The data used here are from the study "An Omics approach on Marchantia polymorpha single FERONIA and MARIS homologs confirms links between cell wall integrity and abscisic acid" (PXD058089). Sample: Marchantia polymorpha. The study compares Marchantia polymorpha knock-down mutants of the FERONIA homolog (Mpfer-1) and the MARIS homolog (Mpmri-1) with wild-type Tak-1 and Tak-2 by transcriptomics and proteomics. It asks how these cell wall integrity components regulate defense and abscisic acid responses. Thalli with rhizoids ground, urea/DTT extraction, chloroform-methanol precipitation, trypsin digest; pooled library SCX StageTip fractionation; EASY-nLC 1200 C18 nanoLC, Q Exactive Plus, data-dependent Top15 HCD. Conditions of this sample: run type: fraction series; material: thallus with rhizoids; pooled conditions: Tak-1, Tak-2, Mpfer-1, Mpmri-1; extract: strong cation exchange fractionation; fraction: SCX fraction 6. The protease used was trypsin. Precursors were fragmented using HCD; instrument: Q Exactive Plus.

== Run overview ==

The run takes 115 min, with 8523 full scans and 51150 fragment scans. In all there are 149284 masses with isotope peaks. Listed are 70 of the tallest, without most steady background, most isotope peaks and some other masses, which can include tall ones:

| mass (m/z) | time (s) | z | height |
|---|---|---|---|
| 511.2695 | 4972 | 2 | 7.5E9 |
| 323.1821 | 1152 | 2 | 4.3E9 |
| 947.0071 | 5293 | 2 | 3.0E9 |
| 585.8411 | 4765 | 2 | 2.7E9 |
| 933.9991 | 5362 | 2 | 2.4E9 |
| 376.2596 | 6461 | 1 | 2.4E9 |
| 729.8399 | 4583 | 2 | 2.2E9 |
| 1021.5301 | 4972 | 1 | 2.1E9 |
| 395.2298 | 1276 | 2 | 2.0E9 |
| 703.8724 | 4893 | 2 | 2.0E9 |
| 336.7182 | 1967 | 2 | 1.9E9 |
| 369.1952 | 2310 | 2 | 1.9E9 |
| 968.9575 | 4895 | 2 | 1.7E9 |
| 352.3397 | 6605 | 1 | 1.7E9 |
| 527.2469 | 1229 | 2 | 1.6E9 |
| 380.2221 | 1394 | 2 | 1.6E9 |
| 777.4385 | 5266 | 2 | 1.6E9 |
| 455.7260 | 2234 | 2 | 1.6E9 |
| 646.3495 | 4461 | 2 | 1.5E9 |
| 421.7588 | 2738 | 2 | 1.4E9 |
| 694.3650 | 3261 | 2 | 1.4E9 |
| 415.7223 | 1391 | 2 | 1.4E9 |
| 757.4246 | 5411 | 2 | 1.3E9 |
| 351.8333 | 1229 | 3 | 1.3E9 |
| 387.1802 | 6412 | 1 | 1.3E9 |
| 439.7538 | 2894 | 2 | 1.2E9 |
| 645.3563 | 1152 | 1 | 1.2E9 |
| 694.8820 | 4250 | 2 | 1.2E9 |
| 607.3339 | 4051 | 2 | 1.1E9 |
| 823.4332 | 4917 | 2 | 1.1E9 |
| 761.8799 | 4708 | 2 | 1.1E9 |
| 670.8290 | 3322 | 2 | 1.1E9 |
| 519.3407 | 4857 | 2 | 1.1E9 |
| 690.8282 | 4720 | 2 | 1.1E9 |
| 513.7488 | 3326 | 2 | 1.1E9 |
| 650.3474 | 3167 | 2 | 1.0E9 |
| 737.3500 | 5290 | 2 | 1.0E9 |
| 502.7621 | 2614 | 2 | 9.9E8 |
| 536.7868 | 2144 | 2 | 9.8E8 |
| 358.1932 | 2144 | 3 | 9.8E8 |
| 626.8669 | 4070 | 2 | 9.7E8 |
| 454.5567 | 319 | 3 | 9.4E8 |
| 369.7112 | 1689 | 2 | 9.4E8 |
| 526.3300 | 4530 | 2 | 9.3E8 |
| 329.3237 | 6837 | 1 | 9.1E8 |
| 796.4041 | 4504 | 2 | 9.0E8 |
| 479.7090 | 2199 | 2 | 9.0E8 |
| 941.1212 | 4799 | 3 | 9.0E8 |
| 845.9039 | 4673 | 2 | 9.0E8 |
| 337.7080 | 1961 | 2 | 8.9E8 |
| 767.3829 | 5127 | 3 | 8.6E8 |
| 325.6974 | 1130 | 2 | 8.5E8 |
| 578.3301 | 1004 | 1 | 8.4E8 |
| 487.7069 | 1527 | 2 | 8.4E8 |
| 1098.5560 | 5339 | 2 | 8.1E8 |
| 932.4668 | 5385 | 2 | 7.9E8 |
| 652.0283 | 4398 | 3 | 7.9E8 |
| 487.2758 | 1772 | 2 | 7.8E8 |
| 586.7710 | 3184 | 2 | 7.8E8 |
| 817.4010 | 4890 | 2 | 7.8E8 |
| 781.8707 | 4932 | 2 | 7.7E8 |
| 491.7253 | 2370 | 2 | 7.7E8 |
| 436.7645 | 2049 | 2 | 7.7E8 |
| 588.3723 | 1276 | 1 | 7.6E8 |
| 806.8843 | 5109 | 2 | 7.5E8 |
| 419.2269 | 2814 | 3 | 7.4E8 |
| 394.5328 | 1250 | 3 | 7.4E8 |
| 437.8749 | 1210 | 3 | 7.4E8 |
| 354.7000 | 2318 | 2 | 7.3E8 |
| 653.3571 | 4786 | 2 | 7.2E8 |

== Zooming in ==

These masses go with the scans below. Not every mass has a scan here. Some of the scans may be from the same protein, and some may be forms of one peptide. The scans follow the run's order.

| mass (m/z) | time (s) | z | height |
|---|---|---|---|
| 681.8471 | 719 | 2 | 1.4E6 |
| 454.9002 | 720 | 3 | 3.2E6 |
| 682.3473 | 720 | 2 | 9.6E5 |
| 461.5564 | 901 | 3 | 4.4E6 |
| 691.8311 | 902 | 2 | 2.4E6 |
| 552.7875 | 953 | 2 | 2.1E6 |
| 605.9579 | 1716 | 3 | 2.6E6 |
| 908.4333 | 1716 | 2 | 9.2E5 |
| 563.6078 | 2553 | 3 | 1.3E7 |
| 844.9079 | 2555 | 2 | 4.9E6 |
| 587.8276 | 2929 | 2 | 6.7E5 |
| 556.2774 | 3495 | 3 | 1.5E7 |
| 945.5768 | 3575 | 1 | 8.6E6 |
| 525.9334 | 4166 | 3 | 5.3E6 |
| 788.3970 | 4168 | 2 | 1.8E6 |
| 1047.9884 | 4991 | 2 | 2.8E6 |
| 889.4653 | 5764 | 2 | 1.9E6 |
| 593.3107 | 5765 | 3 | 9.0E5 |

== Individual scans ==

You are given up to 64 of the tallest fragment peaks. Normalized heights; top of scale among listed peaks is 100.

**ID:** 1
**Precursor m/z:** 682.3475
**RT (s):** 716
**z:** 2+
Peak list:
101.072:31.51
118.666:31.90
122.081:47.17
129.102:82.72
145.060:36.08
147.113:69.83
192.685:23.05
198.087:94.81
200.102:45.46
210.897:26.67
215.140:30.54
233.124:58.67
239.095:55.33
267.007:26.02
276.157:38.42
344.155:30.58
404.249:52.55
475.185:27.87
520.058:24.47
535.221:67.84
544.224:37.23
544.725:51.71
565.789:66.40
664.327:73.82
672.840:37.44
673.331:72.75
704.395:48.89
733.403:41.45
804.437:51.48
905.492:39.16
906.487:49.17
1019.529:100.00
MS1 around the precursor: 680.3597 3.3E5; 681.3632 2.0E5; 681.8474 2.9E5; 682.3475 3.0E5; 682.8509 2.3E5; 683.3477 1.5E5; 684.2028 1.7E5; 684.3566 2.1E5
Annotated peaks: 101.072: imm(Q); 129.102: y1-H2O; 145.060: b2; 147.113: y1; 198.087: b3-H2O; 200.102: internal AQ; 276.157: y2; 344.155: b4; 404.249: y3; 565.789: y10-NH3++; 672.840: prec-H2O++; 673.331: prec-NH3++; 733.403: y6; 804.437: y7; 905.492: y8; 906.487: y8 isotope; 1019.529: y9
Proposed peptides:
1) GSAQNTAETVKEK as its M+1 isotope - 99%
From: Uncharacterized protein (AXG93_1478s1070, A0A176VKW0)

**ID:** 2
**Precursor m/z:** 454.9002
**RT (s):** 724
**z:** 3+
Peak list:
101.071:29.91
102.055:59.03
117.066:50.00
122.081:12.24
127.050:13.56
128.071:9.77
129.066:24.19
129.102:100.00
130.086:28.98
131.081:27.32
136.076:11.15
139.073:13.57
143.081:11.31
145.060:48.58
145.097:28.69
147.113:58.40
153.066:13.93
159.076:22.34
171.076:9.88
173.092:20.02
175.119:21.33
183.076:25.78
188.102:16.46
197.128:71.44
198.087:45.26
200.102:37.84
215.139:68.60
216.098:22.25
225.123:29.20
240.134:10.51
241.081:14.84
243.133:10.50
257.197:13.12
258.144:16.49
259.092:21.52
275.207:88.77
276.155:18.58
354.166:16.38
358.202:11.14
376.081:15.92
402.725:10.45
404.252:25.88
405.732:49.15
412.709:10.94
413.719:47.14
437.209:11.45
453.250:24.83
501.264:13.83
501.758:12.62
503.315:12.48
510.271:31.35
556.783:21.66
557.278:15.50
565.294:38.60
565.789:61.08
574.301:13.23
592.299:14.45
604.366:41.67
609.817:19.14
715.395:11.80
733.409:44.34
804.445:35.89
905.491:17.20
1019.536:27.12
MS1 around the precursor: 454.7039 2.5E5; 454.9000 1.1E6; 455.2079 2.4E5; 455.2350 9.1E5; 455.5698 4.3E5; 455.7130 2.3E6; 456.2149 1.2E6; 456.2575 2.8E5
Annotated peaks: 101.071: imm(Q); 102.055: imm(E); 117.066: a2; 127.050: b2-H2O; 129.102: y1-H2O; 130.086: y1-NH3; 131.081: internal SA-CO; 145.060: b2; 145.097: internal TA-CO; 147.113: y1; 159.076: internal SA; 173.092: internal TA; 188.102: a3; 198.087: b3-H2O; 200.102: internal AQ; 216.098: b3; 258.144: y2-H2O; 276.155: y2; 358.202: y6-H2O++; 402.725: y7++; 404.252: y3; 453.250: y8++; 501.264: y9-H2O++; 501.758: y9-NH3++; 503.315: y4; 510.271: y9++; 565.294: y10-H2O++; 565.789: y10-NH3++; 574.301: y10++; 604.366: y5; 609.817: y11++; 715.395: y6-H2O; 733.409: y6; 804.445: y7; 905.491: y8; 1019.536: y9
Proposed peptides:
1) GSAQNTAETVKEK - 99%
From: Uncharacterized protein (AXG93_1478s1070, A0A176VKW0)

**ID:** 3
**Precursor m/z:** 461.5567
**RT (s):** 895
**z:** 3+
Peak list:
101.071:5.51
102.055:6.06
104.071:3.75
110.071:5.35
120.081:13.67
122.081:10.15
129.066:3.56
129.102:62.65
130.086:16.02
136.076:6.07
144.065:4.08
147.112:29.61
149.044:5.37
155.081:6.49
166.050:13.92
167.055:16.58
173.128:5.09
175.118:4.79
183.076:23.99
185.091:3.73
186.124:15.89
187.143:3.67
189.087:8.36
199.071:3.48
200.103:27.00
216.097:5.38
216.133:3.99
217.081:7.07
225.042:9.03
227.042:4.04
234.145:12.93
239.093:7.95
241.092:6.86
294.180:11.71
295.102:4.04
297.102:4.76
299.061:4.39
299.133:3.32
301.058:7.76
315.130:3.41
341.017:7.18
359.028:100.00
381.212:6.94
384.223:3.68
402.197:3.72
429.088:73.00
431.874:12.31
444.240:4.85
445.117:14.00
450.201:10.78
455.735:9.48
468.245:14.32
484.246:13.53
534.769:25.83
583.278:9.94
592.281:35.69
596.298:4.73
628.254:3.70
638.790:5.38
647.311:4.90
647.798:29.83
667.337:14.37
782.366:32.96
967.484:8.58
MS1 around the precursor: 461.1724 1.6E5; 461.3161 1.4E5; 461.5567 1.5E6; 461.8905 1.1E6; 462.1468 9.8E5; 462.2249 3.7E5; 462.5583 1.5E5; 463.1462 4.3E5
Annotated peaks: 101.071: imm(Q); 120.081: imm(F); 129.102: y1-H2O; 130.086: y1-NH3; 147.112: y1; 183.076: b2-NH3; 200.103: b2; 294.180: y2; 315.130: b3; 381.212: y3; 402.197: internal DTGK; 455.735: y8++; 468.245: y4; 484.246: y9++; 534.769: y10++; 583.278: b6-H2O; 592.281: y11++; 596.298: y5; 647.311: y12-H2O++; 647.798: y12-NH3++; 667.337: y6; 782.366: y7; 967.484: y9
Proposed peptides:
1) AQDTGKDAQSSFK - 99%
From: Uncharacterized protein (AXG93_1478s1070, A0A176VKW0)

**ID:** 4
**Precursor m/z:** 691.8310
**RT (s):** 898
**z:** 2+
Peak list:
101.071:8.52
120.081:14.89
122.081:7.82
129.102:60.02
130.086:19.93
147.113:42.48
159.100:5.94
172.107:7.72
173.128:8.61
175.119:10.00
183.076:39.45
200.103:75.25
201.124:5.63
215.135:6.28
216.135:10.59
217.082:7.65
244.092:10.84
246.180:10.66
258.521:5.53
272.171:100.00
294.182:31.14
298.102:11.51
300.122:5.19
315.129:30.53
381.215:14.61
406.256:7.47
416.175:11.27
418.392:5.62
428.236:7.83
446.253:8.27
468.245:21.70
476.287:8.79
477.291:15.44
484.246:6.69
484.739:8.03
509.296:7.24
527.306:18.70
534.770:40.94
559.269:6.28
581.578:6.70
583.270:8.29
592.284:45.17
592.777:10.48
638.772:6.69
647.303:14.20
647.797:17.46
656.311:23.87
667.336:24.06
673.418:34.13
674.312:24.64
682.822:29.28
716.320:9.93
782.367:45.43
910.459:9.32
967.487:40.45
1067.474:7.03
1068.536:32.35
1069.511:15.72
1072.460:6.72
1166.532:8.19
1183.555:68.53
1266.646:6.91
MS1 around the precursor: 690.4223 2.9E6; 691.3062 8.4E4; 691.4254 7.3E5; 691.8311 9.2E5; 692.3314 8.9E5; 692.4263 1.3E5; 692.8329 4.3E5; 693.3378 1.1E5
Same neutral mass as scan 3, in a different charge state and at about the same time. Shared peaks include that scan's y3, y4, y6, y7, y9, y9++, y10++ and y11++.
Annotated peaks: 101.071: imm(Q); 120.081: imm(F); 129.102: y1-H2O; 130.086: y1-NH3; 147.113: y1; 172.107: a2; 183.076: b2-NH3; 200.103: b2; 217.082: internal DT; 244.092: internal QD; 294.182: y2; 298.102: b3-NH3; 315.129: b3; 381.215: y3; 416.175: b4; 468.245: y4; 484.246: y9++; 534.770: y10++; 592.284: y11++; 647.303: y12-H2O++; 647.797: y12-NH3++; 656.311: y12++; 667.336: y6; 682.822: prec-H2O++; 716.320: b7; 782.367: y7; 910.459: y8; 967.487: y9; 1068.536: y10; 1072.460: b11-NH3; 1166.532: y11-NH3; 1183.555: y11
Proposed peptides:
1) AQDTGKDAQSSFK - 99%
From: Uncharacterized protein (AXG93_1478s1070, A0A176VKW0)

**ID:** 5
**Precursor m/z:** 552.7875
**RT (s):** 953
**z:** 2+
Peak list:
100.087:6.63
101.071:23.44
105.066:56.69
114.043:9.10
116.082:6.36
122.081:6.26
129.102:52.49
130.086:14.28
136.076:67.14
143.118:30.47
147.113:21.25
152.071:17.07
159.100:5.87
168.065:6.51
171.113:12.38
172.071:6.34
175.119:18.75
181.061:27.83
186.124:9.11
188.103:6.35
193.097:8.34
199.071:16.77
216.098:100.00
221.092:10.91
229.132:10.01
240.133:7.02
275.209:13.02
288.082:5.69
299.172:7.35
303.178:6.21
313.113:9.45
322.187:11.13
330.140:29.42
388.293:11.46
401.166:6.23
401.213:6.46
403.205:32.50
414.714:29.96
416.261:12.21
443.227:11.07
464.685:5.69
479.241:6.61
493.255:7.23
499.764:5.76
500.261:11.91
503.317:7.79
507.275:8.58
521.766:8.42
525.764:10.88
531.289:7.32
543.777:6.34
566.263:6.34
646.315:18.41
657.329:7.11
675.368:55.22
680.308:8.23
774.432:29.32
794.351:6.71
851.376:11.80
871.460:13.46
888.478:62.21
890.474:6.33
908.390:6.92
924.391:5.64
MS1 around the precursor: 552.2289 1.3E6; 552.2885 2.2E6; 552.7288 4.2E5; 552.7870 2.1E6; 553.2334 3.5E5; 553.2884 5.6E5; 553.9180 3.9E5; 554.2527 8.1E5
Annotated peaks: 101.071: imm(Q); 129.102: y1-H2O; 130.086: y1-NH3; 147.113: y1; 188.103: a2; 199.071: b2-NH3; 216.098: b2; 275.209: y2; 288.082: internal GDD; 313.113: b3-NH3; 330.140: b3; 388.293: y3; 401.166: internal GDDL; 479.241: b9++; 499.764: y9-H2O++; 500.261: y9-NH3++; 503.317: y4; 543.777: prec-NH3++; 675.368: y6; 774.432: y7; 871.460: y8-NH3; 888.478: y8
Proposed peptides:
1) SQNVGDDLKK as its M+1 isotope - 99%
From: Uncharacterized protein (AXG93_1478s1070, A0A176VKW0)

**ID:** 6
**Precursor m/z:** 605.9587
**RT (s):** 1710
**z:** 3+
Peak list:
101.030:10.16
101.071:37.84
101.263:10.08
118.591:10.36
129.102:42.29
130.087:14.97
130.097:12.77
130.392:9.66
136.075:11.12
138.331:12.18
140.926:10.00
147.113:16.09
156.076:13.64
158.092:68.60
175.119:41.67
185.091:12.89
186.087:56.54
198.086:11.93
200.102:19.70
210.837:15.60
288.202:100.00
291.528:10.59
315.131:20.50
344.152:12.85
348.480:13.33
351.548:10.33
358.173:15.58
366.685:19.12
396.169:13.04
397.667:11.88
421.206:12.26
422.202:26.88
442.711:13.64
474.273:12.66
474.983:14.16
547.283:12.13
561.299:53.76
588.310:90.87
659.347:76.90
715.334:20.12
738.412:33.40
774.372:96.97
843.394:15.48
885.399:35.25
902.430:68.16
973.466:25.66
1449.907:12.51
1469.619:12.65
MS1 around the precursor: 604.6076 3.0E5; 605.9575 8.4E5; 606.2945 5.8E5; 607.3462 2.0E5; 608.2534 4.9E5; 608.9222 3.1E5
Annotated peaks: 101.071: imm(Q); 158.092: a2; 175.119: y1; 186.087: b2; 200.102: internal QA; 288.202: y2; 315.131: internal AQD; 358.173: b7++; 422.202: b8++; 442.711: y8-H2O++; 588.310: y5; 659.347: y6; 715.334: b7; 774.372: y7; 843.394: b8; 885.399: y8-NH3; 902.430: y8; 973.466: y9
Proposed peptides:
1) NADKATNQAQDAGQDLR - 99%
From: a variant or close relative of Uncharacterized protein (AXG93_1478s1070, A0A176VKW0)

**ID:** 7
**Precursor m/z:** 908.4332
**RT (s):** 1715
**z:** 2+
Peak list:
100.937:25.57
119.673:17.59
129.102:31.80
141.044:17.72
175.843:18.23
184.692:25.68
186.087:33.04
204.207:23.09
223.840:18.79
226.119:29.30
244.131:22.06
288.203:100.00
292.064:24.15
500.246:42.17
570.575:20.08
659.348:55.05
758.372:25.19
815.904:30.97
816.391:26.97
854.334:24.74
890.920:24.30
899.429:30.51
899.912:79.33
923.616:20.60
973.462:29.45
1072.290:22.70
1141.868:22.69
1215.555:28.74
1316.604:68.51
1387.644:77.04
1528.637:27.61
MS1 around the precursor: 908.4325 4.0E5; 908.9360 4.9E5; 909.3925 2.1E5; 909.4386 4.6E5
The same neutral mass as scan 6, at another charge and at about the same time. The peaks in common include scan 6's b2, y2, y6 and y9.
Annotated peaks: 186.087: b2; 288.203: y2; 500.246: b5; 659.348: y6; 758.372: y14++; 815.904: y15++; 899.429: prec-H2O++; 899.912: prec-NH3++; 973.462: y9; 1215.555: y11; 1316.604: y12; 1387.644: y13; 1528.637: b15
Proposed peptides:
1) NADKATNQAQDAGQDLR - 99%
From: a variant or close relative of Uncharacterized protein (AXG93_1478s1070, A0A176VKW0)

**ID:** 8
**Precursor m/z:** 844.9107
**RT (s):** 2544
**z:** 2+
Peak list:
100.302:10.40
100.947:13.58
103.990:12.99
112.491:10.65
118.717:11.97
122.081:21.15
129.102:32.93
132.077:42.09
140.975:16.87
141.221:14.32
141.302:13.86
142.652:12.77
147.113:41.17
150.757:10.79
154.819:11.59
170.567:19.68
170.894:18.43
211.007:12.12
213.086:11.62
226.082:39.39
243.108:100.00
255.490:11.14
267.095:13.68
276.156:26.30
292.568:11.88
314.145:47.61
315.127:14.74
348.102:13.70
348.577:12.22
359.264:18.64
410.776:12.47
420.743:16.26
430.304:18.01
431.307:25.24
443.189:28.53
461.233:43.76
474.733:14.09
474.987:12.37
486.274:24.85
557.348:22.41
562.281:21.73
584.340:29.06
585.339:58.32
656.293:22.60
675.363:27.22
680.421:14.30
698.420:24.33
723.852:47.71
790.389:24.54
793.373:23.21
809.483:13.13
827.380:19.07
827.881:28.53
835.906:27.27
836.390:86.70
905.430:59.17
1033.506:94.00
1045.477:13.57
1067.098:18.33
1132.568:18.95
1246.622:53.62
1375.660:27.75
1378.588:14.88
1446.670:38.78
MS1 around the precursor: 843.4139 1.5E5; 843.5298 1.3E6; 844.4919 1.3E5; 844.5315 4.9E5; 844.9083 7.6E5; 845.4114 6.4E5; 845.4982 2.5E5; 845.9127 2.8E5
Annotated peaks: 129.102: y1-H2O; 147.113: y1; 226.082: b2-NH3; 243.108: b2; 276.156: y2; 314.145: b3; 315.127: internal AEN; 443.189: b4; 461.233: y5; 562.281: y6; 656.293: b6; 675.363: y7; 723.852: y14++; 790.389: y8; 835.906: prec-H2O++; 836.390: prec-NH3++; 905.430: y9; 1033.506: y10; 1132.568: y11; 1246.622: y12; 1375.660: y13
Proposed peptides:
1) NQAENVKDDLTGGAEK - 99%
From: Uncharacterized protein (AXG93_1478s1070, A0A176VKW0)

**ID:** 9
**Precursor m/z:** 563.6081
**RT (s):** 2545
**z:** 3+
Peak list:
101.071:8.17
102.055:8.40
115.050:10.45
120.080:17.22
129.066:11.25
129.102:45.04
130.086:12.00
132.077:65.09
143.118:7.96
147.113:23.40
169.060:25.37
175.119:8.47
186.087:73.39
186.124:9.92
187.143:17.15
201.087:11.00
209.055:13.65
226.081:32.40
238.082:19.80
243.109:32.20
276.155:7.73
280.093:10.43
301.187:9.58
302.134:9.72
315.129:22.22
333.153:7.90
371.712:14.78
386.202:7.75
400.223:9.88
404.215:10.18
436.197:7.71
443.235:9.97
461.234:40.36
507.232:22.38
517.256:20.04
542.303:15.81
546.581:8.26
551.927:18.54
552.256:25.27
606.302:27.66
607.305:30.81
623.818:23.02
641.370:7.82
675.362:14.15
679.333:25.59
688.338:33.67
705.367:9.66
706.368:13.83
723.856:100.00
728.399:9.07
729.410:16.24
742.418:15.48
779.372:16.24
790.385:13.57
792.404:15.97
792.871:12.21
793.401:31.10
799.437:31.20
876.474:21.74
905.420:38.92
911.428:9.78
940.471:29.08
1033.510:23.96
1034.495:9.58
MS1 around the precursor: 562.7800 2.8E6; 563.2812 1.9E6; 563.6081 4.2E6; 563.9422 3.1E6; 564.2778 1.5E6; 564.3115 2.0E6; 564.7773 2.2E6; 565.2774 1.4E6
The same neutral mass as scan 8, at another charge and at about the same time. Recurring here: that scan's y1, y2, y5, y7, y8, y9, y10 and y14++.
Annotated peaks: 101.071: imm(Q); 102.055: imm(E); 129.102: y1-H2O; 130.086: y1-NH3; 147.113: y1; 226.081: b2-NH3; 243.109: b2; 276.155: y2; 315.129: internal AEN; 386.202: y4-H2O; 404.215: y4; 461.234: y5; 517.256: y10++; 623.818: y12++; 675.362: y7; 679.333: y13-H2O++; 688.338: y13++; 723.856: y14++; 779.372: y15-NH3++; 790.385: y8; 905.420: y9; 1033.510: y10
Proposed peptides:
1) NQAENVKDDLTGGAEK - 99%
From: Uncharacterized protein (AXG93_1478s1070, A0A176VKW0)
Probably mixed in: GQFSVVANM(+15.99)R (2+, m/z 562.78): 175.119: y1; 186.087: b2; 333.153: b3; 436.197: y3; 507.232: y4; 606.302: y5; 705.367: y6; 792.404: y7

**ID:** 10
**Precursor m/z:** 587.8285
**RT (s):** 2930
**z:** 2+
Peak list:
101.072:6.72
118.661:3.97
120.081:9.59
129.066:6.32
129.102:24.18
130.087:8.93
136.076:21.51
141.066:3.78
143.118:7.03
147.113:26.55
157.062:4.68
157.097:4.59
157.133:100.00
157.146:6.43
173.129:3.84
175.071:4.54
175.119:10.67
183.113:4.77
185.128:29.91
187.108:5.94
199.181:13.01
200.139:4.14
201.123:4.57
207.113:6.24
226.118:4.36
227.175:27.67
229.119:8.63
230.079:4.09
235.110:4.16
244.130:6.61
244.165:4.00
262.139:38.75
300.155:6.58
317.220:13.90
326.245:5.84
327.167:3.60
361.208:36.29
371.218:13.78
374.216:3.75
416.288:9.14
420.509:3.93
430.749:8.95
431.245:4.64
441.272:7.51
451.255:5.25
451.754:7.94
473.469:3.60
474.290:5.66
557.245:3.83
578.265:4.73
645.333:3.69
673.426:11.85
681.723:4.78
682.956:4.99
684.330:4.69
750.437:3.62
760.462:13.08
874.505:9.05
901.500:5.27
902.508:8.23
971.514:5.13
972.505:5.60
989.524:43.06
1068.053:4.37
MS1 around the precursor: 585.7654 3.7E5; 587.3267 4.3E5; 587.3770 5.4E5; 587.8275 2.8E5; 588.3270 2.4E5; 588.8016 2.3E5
Annotated peaks: 129.102: y1-H2O; 130.087: y1-NH3; 147.113: y1; 157.097: internal VG; 157.133: a2; 173.129: internal TV-CO; 183.113: internal TV-H2O; 185.128: b2; 201.123: internal TV; 229.119: internal ID; 230.079: internal DN; 300.155: b3; 317.220: y3; 416.288: y4; 673.426: y7; 760.462: y8; 874.505: y9; 971.514: y10-H2O; 972.505: y10-NH3; 989.524: y10
Proposed peptides:
1) AIDNSGTVVGIK as its M+1 isotope - 99%
From: Proteasome subunit alpha type (MARPO_0008s0273, A0A2R6XN50)

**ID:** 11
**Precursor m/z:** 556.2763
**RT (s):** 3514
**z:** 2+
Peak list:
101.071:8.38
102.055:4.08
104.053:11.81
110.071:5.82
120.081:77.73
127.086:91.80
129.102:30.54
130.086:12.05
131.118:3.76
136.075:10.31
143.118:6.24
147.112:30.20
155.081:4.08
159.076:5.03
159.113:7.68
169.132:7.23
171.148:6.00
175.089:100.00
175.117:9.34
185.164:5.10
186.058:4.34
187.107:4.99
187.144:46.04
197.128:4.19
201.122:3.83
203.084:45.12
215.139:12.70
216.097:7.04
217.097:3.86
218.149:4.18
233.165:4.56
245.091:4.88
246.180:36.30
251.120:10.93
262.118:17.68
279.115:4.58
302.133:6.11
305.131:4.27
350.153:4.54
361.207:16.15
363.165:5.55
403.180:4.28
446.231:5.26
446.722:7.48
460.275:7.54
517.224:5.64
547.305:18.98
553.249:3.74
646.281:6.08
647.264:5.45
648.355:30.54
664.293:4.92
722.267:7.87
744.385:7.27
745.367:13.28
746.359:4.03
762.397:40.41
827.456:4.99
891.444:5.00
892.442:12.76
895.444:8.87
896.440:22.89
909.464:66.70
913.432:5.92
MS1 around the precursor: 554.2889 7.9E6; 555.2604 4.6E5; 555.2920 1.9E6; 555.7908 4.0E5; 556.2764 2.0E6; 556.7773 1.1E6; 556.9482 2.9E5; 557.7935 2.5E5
Annotated peaks: 104.053: imm(M); 120.081: imm(F); 129.102: y1-H2O; 130.086: y1-NH3; 147.112: y1; 159.113: internal SV-CO; 175.089: a2; 187.107: internal SV; 203.084: b2; 216.097: internal NT; 246.180: y2; 251.120: internal MF-CO; 262.118: internal FN; 279.115: internal MF; 302.133: internal SVD; 350.153: b3; 361.207: y3; 363.165: internal FNT; 403.180: internal TSVD; 446.231: y8-H2O++; 446.722: y8-NH3++; 460.275: y4; 547.305: y5; 648.355: y6; 744.385: y7-H2O; 745.367: y7-NH3; 762.397: y7; 892.442: y8-NH3; 909.464: y8
Proposed peptides:
1) AMFNTSVDVK - 99%
From: SHSP domain-containing protein (AXG93_1660s1430, A0A176VR50)

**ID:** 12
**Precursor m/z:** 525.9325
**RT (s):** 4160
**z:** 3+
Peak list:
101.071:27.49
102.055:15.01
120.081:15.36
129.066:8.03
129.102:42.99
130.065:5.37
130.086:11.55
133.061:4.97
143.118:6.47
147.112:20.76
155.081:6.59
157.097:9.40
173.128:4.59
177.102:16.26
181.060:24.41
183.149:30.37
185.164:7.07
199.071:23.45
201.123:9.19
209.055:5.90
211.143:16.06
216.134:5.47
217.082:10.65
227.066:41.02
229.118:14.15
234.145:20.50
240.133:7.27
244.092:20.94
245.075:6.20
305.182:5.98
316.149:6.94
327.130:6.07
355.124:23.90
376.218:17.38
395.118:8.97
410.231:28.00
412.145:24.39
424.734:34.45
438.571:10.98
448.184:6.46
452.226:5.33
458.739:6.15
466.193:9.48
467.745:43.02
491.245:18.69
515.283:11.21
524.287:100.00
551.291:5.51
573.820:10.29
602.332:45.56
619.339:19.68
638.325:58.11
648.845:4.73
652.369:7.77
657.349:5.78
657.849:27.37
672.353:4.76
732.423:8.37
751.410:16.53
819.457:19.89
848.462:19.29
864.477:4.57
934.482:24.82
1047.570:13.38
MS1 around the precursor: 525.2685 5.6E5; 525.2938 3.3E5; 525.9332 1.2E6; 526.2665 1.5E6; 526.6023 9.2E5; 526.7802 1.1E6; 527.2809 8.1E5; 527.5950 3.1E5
Annotated peaks: 101.071: imm(Q); 102.055: a1; 129.102: y1-H2O; 130.086: y1-NH3; 147.112: y1; 157.097: internal GV; 173.128: internal SL-CO; 201.123: internal SL; 216.134: y2-H2O; 217.082: a2; 227.066: b2-H2O; 229.118: internal LD; 234.145: y2; 244.092: internal DQ; 245.075: b2; 305.182: y3; 316.149: internal LDS; 355.124: b3-H2O; 376.218: y4; 410.231: y8++; 412.145: b4-H2O; 458.739: y9-H2O++; 467.745: y9++; 491.245: y5; 515.283: y10-H2O++; 524.287: y10++; 573.820: y11++; 602.332: y12++; 619.339: y6; 657.349: y13-H2O++; 657.849: y13-NH3++; 732.423: y7; 819.457: y8; 934.482: y9; 1047.570: y10
Proposed peptides:
1) EDQGVLDSLKDAASK - 99%
From: Uncharacterized protein (AXG93_1478s1070, A0A176VKW0)

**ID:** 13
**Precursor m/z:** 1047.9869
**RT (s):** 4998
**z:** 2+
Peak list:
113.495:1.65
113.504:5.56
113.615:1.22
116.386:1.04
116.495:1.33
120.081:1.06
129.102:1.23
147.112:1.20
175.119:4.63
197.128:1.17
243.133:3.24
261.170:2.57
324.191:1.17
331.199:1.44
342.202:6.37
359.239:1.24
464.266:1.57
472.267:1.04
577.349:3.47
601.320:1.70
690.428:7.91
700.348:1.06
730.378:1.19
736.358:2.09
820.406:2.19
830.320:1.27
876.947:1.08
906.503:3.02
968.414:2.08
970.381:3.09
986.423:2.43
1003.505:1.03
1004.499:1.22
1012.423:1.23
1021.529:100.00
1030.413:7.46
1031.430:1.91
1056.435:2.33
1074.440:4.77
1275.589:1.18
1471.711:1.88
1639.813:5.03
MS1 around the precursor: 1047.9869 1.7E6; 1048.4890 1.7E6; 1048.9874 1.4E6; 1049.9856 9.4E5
Annotated peaks: none
Proposed peptides: unknown

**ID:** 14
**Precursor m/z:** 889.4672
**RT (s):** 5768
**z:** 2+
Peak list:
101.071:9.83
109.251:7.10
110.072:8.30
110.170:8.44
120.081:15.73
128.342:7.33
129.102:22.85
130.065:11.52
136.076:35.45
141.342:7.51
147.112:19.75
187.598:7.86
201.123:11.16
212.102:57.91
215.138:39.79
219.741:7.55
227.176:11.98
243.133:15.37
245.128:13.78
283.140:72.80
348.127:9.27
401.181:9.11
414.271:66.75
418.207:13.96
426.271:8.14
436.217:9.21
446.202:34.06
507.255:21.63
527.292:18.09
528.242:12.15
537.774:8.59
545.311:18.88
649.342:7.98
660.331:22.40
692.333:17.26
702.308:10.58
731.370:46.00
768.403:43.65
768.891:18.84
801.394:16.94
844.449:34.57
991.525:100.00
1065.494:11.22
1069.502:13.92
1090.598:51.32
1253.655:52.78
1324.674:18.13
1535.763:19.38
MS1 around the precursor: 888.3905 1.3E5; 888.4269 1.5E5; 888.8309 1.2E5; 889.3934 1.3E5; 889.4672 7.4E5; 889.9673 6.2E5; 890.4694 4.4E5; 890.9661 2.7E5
Annotated peaks: 120.081: imm(F); 129.102: y1-H2O; 136.076: imm(Y); 147.112: y1; 212.102: internal PN; 215.138: a2; 243.133: b2; 283.140: internal PNA; 414.271: y4; 436.217: b4-H2O; 446.202: internal PNAY; 507.255: b5-H2O; 545.311: y5; 660.331: y6; 692.333: internal PNAYVF; 731.370: y7; 768.403: y14++; 844.449: y8; 991.525: y9; 1090.598: y10; 1253.655: y11; 1324.674: y12; 1535.763: y14
Proposed peptides:
1) ELPNAYVFIADMPGLK - 99%
From: SHSP domain-containing protein (AXG93_1660s1430, A0A176VR50)

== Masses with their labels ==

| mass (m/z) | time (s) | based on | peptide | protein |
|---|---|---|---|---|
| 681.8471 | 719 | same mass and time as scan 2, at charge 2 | GSAQNTAETVKEK | Uncharacterized protein (A0A176VKW0) |
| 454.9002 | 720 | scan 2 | GSAQNTAETVKEK | Uncharacterized protein (A0A176VKW0) |
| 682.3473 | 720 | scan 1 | GSAQNTAETVKEK as its M+1 isotope | Uncharacterized protein (A0A176VKW0) |
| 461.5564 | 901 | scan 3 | AQDTGKDAQSSFK | Uncharacterized protein (A0A176VKW0) |
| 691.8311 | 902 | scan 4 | AQDTGKDAQSSFK | Uncharacterized protein (A0A176VKW0) |
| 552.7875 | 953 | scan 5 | SQNVGDDLKK as its M+1 isotope | Uncharacterized protein (A0A176VKW0) |
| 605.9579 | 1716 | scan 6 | NADKATNQAQDAGQDLR | a variant or close relative of Uncharacterized protein (A0A176VKW0) |
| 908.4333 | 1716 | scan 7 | NADKATNQAQDAGQDLR | a variant or close relative of Uncharacterized protein (A0A176VKW0) |
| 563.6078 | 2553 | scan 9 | NQAENVKDDLTGGAEK | Uncharacterized protein (A0A176VKW0) |
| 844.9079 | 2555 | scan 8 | NQAENVKDDLTGGAEK | Uncharacterized protein (A0A176VKW0) |
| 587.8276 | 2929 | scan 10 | AIDNSGTVVGIK as its M+1 isotope | Proteasome subunit alpha type (A0A2R6XN50) |
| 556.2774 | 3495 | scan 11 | AMFNTSVDVK | SHSP domain-containing protein (A0A176VR50) |
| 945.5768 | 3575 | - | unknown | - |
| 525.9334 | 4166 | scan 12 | EDQGVLDSLKDAASK | Uncharacterized protein (A0A176VKW0) |
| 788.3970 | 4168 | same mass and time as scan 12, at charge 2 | EDQGVLDSLKDAASK | Uncharacterized protein (A0A176VKW0) |
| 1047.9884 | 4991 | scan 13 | unknown | - |
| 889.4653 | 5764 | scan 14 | ELPNAYVFIADMPGLK | SHSP domain-containing protein (A0A176VR50) |
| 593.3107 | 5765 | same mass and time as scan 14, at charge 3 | ELPNAYVFIADMPGLK | SHSP domain-containing protein (A0A176VR50) |

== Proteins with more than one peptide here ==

- Scans 1, 2, 3, 4, 5, 6, 7, 8, 9 and 12: 6 peptides of Uncharacterized protein (AXG93_1478s1070, A0A176VKW0) or of its close relatives.
- Scans 11 and 14: 2 peptides of SHSP domain-containing protein (AXG93_1660s1430, A0A176VR50). These scans cover residues 40-65 of its 154 residues.